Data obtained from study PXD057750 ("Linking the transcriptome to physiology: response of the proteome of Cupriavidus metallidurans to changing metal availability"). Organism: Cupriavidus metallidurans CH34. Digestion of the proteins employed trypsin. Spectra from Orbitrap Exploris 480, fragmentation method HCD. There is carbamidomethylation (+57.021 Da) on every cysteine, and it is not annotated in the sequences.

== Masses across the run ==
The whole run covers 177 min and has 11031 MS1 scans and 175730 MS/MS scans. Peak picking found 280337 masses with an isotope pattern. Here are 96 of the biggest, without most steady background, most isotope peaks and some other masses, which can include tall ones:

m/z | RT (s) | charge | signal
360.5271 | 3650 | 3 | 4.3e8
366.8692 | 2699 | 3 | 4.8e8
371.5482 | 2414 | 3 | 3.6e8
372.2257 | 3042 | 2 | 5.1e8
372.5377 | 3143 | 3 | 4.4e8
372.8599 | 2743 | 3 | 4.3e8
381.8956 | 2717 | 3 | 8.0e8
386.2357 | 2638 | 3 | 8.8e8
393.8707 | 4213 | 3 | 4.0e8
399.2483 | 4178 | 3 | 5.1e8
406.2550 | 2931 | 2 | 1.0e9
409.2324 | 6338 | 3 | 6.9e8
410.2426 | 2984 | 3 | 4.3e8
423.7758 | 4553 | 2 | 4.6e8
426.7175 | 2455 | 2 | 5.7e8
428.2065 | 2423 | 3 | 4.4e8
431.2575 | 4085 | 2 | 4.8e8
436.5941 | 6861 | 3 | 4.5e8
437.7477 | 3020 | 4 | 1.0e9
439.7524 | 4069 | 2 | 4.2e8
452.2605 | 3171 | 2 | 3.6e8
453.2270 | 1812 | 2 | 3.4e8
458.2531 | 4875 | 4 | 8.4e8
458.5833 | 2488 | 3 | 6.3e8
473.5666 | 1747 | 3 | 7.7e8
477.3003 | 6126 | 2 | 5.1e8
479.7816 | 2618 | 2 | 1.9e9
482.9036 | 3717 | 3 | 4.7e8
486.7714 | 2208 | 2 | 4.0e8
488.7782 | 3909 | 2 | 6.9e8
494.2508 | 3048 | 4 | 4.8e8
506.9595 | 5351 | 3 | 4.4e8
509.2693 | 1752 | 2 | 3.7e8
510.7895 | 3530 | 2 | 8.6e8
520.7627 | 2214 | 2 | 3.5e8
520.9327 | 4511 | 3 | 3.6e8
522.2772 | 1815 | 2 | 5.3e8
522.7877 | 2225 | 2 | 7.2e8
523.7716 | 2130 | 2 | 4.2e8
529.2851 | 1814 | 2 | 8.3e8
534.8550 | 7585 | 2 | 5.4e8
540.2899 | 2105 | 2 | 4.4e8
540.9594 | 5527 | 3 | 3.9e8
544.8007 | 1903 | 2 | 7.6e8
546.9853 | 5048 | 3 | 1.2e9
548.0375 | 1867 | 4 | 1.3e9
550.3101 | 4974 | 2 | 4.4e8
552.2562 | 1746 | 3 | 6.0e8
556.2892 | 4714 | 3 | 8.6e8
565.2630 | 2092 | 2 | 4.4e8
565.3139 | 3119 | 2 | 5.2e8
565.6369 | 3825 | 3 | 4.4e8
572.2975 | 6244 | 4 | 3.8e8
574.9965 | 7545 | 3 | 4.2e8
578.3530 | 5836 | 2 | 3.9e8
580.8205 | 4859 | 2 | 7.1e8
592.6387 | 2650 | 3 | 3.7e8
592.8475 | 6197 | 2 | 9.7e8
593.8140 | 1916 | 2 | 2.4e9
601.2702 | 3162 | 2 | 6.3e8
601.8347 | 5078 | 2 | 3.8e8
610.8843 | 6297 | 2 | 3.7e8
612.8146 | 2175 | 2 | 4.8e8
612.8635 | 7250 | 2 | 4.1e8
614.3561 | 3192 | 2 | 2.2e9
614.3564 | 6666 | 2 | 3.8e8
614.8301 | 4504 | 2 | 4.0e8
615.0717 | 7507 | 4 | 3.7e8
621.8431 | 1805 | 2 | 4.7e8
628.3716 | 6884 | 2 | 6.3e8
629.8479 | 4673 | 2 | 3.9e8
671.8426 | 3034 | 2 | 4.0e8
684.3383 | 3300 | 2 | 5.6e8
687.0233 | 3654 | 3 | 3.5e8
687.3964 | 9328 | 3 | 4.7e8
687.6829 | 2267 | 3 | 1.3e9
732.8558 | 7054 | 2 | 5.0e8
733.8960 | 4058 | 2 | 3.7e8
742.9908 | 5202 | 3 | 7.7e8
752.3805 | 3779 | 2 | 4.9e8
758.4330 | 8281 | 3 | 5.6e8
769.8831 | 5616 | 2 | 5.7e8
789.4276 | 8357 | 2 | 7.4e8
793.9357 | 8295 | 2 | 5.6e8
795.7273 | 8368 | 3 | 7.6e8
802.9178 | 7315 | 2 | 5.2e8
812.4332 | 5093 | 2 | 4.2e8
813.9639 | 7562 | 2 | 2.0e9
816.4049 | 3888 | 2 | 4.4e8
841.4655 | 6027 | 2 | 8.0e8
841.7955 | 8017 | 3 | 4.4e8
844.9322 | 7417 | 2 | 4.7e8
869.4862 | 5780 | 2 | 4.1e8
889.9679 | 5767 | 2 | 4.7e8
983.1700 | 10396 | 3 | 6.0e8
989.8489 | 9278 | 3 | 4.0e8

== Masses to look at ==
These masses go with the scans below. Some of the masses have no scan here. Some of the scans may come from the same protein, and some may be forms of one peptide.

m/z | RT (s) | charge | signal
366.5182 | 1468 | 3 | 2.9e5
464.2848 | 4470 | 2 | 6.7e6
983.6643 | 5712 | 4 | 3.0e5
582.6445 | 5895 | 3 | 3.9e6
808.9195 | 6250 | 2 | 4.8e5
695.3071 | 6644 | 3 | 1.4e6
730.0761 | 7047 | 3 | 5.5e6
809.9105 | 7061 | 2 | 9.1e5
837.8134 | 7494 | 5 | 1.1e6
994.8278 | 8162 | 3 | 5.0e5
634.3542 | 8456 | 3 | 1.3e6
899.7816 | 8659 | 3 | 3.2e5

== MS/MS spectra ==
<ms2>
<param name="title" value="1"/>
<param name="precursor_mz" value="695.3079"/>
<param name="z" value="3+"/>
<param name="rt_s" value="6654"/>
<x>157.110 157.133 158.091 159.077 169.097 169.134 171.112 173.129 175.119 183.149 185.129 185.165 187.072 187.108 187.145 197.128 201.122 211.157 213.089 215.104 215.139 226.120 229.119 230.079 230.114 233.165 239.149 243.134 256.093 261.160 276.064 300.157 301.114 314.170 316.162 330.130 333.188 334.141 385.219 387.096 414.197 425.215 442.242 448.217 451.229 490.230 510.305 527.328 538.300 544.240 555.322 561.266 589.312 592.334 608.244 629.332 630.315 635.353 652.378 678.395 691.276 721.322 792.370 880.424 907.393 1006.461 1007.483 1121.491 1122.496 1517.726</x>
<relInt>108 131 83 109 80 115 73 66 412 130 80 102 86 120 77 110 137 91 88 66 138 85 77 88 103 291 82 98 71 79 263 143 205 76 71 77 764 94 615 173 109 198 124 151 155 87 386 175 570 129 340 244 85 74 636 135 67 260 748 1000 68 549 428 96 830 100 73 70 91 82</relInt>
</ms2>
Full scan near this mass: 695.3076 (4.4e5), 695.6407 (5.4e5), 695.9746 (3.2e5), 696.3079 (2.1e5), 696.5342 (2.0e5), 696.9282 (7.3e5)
Ranked matches:
- FLNDAIECDVDALCDGTR (almost certain)
Protein: Carbamoyl phosphate synthase large chain (carB, Q1LLA4)
Fragment matches: 157.110 = y1-H2O; 158.091 = y1-NH3; 175.119 = y1; 233.165 = a2; 261.160 = b2; 300.157 = DAI internal; 301.114 = NDA internal; 314.170 = AIE internal; 316.162 = y3-NH3; 330.130 = DVD internal; 333.188 = y3; 414.197 = LNDA internal; 448.217 = y4; 490.230 = b4; 544.240 = b5-NH3; 561.266 = b5; 608.244 = y5; 721.322 = y6; 792.370 = y7; 907.393 = y8; 1006.461 = y9; 1121.491 = y10; 1122.496 = y10 isotope

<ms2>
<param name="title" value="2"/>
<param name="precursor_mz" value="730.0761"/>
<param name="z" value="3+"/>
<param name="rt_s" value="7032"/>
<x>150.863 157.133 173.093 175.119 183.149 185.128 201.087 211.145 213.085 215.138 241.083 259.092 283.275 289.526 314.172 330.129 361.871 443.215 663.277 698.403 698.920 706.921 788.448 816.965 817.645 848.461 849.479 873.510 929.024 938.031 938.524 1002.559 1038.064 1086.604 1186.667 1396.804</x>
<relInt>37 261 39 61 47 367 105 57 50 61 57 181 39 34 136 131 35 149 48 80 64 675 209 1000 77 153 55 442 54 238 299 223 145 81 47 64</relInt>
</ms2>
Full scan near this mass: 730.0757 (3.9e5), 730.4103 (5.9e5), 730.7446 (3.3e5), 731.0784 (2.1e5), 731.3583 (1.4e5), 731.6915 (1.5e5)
Ranked matches:
- LAEEIGYPLVVRPSYVLGGR (highly likely)
Protein: Carbamoyl phosphate synthase large chain (carB, Q1LLA4)
Fragment matches: 157.133 = a2; 173.093 = AE-CO internal; 175.119 = y1; 183.149 = PL-CO internal; 185.128 = b2; 201.087 = AE internal; 211.145 = PL internal; 241.083 = EE-H2O internal; 259.092 = EE internal; 314.172 = b3; 330.129 = AEE internal; 443.215 = b4; 698.403 = y13-NH3(2+); 706.921 = y13(2+); 788.448 = y14(2+); 816.965 = y15(2+); 848.461 = y8; 873.510 = y16(2+); 929.024 = y17-H2O(2+); 938.031 = y17(2+); 1002.559 = y18(2+); 1038.064 = y19(2+); 1086.604 = y10-NH3

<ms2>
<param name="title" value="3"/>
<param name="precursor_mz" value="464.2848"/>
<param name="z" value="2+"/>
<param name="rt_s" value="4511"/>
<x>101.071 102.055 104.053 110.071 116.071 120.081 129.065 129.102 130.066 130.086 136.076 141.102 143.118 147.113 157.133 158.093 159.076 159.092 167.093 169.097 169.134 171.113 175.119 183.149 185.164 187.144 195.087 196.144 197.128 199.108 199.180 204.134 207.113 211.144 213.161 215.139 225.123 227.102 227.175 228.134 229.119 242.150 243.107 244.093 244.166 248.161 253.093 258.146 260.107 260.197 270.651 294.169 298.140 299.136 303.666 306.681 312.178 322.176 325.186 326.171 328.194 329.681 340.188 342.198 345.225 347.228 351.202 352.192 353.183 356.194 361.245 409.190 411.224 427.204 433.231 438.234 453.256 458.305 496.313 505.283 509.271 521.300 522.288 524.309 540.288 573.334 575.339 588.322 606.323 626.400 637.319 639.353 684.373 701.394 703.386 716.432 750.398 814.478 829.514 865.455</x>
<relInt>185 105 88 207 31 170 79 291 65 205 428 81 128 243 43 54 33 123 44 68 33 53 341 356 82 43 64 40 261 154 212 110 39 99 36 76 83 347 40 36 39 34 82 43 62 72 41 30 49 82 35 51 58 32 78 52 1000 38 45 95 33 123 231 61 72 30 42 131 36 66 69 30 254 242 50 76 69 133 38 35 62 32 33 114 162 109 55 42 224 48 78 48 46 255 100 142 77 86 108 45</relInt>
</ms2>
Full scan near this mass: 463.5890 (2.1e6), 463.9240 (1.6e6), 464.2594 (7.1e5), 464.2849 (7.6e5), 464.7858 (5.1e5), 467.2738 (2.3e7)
Ranked matches:
- LLQDLGLR (highly likely)
Protein: Carbamoyl phosphate synthase large chain (carB, Q1LLA4)
Fragment matches: 101.071 = Imm-Q; 158.093 = y1-NH3; 175.119 = y1; 199.180 = a2; 227.175 = b2; 328.194 = y3-NH3; 342.198 = y6-H2O(2+); 345.225 = y3; 351.202 = y6(2+); 458.305 = y4; 573.334 = y5; 684.373 = y6-NH3; 701.394 = y6; 814.478 = y7

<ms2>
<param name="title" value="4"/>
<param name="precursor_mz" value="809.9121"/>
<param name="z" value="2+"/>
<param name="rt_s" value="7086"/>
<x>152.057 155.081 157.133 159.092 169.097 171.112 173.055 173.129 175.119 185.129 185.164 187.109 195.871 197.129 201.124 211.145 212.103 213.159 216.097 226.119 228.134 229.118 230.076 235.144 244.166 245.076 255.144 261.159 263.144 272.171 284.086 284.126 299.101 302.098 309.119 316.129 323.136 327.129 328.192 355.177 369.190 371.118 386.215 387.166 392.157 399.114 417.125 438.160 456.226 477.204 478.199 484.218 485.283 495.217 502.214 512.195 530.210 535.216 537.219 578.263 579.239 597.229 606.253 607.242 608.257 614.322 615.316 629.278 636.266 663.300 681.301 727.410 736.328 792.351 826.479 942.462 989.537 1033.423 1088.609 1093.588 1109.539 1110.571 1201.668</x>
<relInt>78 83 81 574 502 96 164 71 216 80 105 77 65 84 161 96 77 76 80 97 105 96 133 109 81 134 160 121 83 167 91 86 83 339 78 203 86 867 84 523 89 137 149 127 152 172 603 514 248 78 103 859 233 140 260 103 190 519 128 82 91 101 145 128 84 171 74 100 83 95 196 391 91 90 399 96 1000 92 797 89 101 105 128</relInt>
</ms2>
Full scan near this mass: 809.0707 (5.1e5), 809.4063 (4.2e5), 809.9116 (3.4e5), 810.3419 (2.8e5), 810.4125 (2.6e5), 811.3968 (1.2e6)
Ranked matches:
- N(deam)GEDIVYVLEVNPR isolated at M+1 (highly likely)
Protein: Carbamoyl phosphate synthase large chain (carB, Q1LLA4)
Fragment matches: 173.055 = b2; 175.119 = y1; 255.144 = y2-NH3; 272.171 = y2; 284.086 = b3-H2O; 302.098 = b3; 369.190 = y3-NH3; 386.215 = y3; 399.114 = b4-H2O; 417.125 = b4; 485.283 = y4; 502.214 = a5; 512.195 = b5-H2O; 530.210 = b5; 614.322 = y5; 629.278 = b6; 727.410 = y6; 826.479 = y7; 989.537 = y8; 1088.609 = y9

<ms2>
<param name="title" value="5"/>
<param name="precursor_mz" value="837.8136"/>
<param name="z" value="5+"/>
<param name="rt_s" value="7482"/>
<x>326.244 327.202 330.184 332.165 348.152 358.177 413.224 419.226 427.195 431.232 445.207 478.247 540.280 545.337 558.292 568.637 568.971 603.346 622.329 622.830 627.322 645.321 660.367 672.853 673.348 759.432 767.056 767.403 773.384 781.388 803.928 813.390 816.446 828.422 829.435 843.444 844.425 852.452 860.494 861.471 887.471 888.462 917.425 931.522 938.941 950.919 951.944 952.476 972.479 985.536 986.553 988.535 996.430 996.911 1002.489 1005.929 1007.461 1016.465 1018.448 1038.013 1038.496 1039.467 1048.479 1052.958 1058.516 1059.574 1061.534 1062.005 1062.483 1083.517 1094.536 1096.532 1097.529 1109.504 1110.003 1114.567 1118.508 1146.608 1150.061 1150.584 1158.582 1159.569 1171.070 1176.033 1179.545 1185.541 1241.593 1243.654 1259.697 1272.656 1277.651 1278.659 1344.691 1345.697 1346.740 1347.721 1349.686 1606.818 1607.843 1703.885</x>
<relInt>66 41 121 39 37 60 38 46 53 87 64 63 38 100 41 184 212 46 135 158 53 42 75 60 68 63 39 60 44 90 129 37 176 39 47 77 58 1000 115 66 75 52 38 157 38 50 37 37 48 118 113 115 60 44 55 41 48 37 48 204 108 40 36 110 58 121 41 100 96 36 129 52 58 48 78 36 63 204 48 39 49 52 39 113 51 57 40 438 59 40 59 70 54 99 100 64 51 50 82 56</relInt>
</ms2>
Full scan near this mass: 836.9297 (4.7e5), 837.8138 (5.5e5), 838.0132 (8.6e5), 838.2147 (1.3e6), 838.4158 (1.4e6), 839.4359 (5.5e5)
Ranked matches:
- VFIGGVMEHIEQAGVHSGDSACSLPPYSLSQATVDELKR (highly likely)
Protein: Carbamoyl phosphate synthase large chain (carB, Q1LLA4)
Fragment matches: 327.202 = IGGV internal; 358.177 = PPY internal; 445.207 = PPYS internal; 545.337 = y4; 558.292 = PPYSL internal; 568.637 = y15(3+); 568.971 = y15(3+) isotope; 645.321 = PPYSLS internal; 660.367 = y5; 759.432 = y6; 803.928 = y14(2+); 843.444 = y7-NH3; 844.425 = b16-NH3(2+); 852.452 = y15(2+); 860.494 = y7; 931.522 = y8; 952.476 = b9-H2O; 1059.574 = y9; 1146.608 = y10; 1176.033 = b23-H2O(2+); 1241.593 = b24(2+); 1259.697 = y11; 1346.740 = y12; 1606.818 = y14; 1703.885 = y15

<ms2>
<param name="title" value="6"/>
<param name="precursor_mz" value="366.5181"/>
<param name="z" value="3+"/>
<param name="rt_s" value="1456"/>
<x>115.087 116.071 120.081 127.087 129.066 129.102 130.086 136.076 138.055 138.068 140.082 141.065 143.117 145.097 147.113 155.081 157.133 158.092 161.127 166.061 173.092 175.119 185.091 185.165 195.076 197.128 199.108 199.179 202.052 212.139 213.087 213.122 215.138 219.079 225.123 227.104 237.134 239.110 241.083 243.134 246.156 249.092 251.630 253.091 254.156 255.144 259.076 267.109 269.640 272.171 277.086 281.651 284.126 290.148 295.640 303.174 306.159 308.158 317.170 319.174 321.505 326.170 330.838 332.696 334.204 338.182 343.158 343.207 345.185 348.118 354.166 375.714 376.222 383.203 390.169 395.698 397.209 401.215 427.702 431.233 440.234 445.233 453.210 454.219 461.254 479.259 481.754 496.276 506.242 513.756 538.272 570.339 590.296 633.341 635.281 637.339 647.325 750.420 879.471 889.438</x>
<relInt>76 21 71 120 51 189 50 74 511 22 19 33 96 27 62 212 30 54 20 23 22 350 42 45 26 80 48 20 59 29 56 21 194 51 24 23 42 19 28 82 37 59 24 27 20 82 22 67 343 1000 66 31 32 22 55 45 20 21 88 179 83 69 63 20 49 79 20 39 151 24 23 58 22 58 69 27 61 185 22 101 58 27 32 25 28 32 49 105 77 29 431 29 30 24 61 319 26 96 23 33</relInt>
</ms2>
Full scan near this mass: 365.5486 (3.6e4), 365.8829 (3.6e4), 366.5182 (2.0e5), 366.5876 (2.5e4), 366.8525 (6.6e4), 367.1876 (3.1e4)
Ranked matches:
- AM(ox)EIVHEPR (almost certain)
Protein: Carbamoyl phosphate synthase large chain (carB, Q1LLA4)
Fragment matches: 155.081 = b2-CH4SO; 158.092 = y1-NH3; 175.119 = y1; 199.108 = EP-CO internal; 215.138 = EI-CO internal; 219.079 = b2; 225.123 = EI-H2O internal; 227.104 = EP internal; 237.134 = VH internal; 243.134 = EI internal; 249.092 = M(ox)E-CO internal; 255.144 = y2-NH3; 259.076 = M(ox)E-H2O internal; 267.109 = HE internal; 269.640 = y4(2+); 272.171 = y2; 277.086 = M(ox)E internal; 284.126 = b3-CH4SO; 319.174 = y5(2+); 345.185 = precursor-CH4SO(3+); 348.118 = b3; 375.714 = y6(2+); 383.203 = y3-H2O; 390.169 = M(ox)EI internal; 397.209 = b4-CH4SO; 401.215 = y3; 431.233 = y7-H2O(2+); 440.234 = y7(2+); 453.210 = b8-H2O(2+); 479.259 = EIVH internal; 481.754 = y8-CH4SO(2+); 496.276 = b5-CH4SO; 513.756 = y8(2+); 538.272 = y4; 637.339 = y5; 750.420 = y6; 879.471 = y7

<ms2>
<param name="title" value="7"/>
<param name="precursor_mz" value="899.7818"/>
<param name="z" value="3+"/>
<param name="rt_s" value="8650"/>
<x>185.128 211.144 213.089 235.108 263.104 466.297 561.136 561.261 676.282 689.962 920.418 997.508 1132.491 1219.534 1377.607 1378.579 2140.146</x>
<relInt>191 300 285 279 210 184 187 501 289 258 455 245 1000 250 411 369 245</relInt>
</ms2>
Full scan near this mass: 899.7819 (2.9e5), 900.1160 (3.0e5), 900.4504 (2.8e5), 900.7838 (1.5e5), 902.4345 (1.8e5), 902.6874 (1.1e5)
Ranked matches:
- LALDLEAN(deam)GVPIIGTSPDMIDAAEDR (highly likely)
Protein: Carbamoyl phosphate synthase large chain (carB, Q1LLA4)
Fragment matches: 185.128 = b2; 211.144 = PI internal; 213.089 = PD internal; 561.261 = y5; 676.282 = y6; 920.418 = y8; 997.508 = b10; 1132.491 = y10; 1219.534 = y11; 1377.607 = y13

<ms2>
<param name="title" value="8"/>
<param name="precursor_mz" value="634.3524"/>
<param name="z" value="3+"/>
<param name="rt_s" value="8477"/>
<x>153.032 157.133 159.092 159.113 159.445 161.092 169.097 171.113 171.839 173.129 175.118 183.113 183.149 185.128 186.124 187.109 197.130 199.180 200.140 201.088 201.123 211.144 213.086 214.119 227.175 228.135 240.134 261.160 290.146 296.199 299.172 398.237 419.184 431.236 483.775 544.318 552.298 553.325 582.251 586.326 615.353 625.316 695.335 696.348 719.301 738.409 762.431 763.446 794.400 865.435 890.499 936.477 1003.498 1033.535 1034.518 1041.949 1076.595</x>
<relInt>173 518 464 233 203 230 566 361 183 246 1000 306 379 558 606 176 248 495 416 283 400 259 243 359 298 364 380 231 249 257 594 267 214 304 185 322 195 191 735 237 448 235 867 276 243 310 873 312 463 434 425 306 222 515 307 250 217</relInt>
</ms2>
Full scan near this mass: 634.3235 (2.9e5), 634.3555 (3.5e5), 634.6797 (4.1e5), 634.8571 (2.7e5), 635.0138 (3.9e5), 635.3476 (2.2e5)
Ranked matches:
- ALNVVGLMNVQFAIQQR (almost certain)
Protein: Carbamoyl phosphate synthase large chain (carB, Q1LLA4)
Fragment matches: 157.133 = a2; 175.118 = y1; 185.128 = b2; 299.172 = b3; 398.237 = b4; 431.236 = y3; 544.318 = y4; 552.298 = y9(2+); 615.353 = y5; 762.431 = y6; 890.499 = y7

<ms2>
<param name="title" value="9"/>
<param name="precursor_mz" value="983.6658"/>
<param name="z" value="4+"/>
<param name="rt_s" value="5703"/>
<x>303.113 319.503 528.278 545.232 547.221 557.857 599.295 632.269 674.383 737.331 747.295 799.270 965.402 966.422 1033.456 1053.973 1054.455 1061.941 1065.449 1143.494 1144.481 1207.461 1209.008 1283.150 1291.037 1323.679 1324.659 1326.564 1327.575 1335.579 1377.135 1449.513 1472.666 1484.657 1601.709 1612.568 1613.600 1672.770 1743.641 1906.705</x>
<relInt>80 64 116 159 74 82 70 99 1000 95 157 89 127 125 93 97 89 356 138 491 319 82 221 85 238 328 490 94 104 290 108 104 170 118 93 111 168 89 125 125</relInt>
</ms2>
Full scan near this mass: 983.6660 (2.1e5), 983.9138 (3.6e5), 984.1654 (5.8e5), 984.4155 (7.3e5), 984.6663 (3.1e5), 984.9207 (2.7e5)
Ranked matches:
- VDTCAAEFATNTAYMYGTYEAEHGECEADPTSNKK (highly likely)
Protein: Carbamoyl phosphate synthase large chain (carB, Q1LLA4)
Fragment matches: 303.113 = CAA internal; 528.278 = PTSNK internal; 547.221 = b5; 674.383 = y6; 747.295 = b7; 965.402 = b9; 1033.456 = y18(2+); 1061.941 = y19(2+); 1143.494 = y20(2+); 1209.008 = y21(2+); 1335.579 = y12; 1472.666 = y13; 1601.709 = y14

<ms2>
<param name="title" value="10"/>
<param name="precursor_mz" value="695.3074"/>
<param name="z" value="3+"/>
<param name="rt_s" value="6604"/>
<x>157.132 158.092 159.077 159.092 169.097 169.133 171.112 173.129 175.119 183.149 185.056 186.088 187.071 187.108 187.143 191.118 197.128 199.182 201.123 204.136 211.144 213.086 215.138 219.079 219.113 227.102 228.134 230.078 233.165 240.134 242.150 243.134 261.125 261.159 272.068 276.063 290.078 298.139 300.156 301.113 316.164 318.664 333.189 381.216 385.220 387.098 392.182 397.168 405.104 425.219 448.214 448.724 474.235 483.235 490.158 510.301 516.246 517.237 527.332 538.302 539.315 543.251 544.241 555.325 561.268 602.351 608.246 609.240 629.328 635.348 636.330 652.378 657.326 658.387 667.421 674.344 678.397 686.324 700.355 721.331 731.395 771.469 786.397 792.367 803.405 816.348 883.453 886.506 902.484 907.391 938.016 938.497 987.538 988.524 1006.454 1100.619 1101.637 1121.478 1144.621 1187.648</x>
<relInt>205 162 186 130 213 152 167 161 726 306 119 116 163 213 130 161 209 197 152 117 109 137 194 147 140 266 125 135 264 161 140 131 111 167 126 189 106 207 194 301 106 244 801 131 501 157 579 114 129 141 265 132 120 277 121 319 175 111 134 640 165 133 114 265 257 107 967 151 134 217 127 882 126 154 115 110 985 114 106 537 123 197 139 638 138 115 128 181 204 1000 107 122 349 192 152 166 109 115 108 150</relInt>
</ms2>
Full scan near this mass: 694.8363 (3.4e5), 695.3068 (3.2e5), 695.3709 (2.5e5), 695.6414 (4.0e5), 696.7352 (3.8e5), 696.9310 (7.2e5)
Same precursor as scan 1. The peaks in common include scan 1's y3, y4, y5, y6, y7, y8, y9 and y10.
Ranked matches:
- FLNDAIECDVDALCDGTR (almost certain)
Protein: Carbamoyl phosphate synthase large chain (carB, Q1LLA4)
Fragment matches: 158.092 = y1-NH3; 175.119 = y1; 233.165 = a2; 261.159 = b2; 300.156 = DAI internal; 301.113 = NDA internal; 316.164 = y3-NH3; 333.189 = y3; 448.214 = y4; 490.158 = CDVD internal; 543.251 = b5-H2O; 544.241 = b5-NH3; 561.268 = b5; 608.246 = y5; 657.326 = b6-NH3; 674.344 = b6; 721.331 = y6; 792.367 = y7; 803.405 = b7; 907.391 = y8; 1006.454 = y9; 1121.478 = y10

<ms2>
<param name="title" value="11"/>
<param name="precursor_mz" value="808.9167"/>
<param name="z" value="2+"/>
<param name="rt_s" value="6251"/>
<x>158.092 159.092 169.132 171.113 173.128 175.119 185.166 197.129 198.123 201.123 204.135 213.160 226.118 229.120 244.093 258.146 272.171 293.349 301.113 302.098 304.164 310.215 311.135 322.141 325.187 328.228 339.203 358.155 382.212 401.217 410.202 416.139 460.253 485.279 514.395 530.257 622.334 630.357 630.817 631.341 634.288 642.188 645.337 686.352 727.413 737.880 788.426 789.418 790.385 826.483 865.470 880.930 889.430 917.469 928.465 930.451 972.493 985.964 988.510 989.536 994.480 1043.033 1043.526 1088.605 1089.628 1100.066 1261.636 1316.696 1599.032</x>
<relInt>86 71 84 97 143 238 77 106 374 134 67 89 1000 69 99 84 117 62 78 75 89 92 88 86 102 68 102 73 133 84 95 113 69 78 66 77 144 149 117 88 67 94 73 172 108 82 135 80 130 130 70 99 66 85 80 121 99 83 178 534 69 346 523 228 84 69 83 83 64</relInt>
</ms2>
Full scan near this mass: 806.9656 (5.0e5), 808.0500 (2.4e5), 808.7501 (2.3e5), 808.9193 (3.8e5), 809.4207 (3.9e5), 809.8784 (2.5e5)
Ranked matches:
- NGEDIVYVLEVNPR (almost certain)
Protein: Carbamoyl phosphate synthase large chain (carB, Q1LLA4)
Fragment matches: 158.092 = y1-NH3; 175.119 = y1; 272.171 = y2; 301.113 = b3; 416.139 = b4; 485.279 = y4; 727.413 = y6; 826.483 = y7; 989.536 = y8; 1088.605 = y9; 1316.696 = y11

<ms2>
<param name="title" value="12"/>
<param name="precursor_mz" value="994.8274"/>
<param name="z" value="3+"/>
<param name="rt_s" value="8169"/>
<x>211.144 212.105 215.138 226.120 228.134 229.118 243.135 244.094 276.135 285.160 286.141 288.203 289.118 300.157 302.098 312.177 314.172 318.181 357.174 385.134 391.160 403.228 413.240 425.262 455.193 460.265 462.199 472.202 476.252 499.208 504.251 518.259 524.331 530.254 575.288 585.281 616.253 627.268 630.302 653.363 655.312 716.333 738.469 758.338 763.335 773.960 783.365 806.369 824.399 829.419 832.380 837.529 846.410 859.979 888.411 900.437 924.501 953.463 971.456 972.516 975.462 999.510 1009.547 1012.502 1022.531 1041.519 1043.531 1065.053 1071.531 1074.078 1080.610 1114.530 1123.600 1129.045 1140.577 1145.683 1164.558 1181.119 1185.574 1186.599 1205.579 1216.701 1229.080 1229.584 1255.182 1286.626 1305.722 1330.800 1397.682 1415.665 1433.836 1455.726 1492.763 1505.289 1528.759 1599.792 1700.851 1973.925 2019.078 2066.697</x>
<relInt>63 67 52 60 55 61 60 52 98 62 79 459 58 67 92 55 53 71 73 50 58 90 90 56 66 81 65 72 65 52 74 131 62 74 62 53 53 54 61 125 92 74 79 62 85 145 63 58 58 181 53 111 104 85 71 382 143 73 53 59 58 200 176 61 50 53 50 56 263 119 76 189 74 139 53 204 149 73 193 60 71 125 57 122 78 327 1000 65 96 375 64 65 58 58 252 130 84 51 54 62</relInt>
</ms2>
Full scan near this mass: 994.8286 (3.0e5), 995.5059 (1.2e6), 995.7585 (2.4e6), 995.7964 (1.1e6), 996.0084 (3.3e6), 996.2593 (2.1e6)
Ranked matches:
- LALDLEAN(deam)GVPIIGTSPDMIDAAEDRER (highly likely)
Protein: Carbamoyl phosphate synthase large chain (carB, Q1LLA4)
Fragment matches: 413.240 = b4; 460.265 = y3; 575.288 = y4; 758.338 = y6-NH3; 824.399 = b8-NH3; 846.410 = y7; 888.411 = y16(2+); 1071.531 = y20(2+); 1129.045 = y21(2+); 1164.558 = y22(2+); 1205.579 = y10; 1229.080 = y23(2+); 1229.584 = y23(2+) isotope

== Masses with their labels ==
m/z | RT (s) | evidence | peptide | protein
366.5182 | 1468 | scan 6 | AM(ox)EIVHEPR | carB
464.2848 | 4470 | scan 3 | LLQDLGLR | carB
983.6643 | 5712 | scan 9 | VDTCAAEFATNTAYMYGTYEAEHGECEADPTSNKK | carB
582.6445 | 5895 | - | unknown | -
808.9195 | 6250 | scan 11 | NGEDIVYVLEVNPR | carB
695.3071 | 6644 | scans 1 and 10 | FLNDAIECDVDALCDGTR | carB
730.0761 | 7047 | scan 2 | LAEEIGYPLVVRPSYVLGGR | carB
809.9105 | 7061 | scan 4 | N(deam)GEDIVYVLEVNPR isolated at M+1 | carB
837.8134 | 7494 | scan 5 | VFIGGVMEHIEQAGVHSGDSACSLPPYSLSQATVDELKR | carB
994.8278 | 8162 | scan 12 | LALDLEAN(deam)GVPIIGTSPDMIDAAEDRER | carB
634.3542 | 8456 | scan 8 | ALNVVGLMNVQFAIQQR | carB
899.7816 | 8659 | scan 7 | LALDLEAN(deam)GVPIIGTSPDMIDAAEDR | carB

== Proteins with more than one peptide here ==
- Scans 1, 2, 3, 4, 5, 6, 7, 8, 9, 10, 11 and 12: 10 peptides of Carbamoyl phosphate synthase large chain (carB, Q1LLA4). These scans cover residues 531-565, 654-681, 685-692, 708-736, 759-815 and 823-853 of its 1082 residues.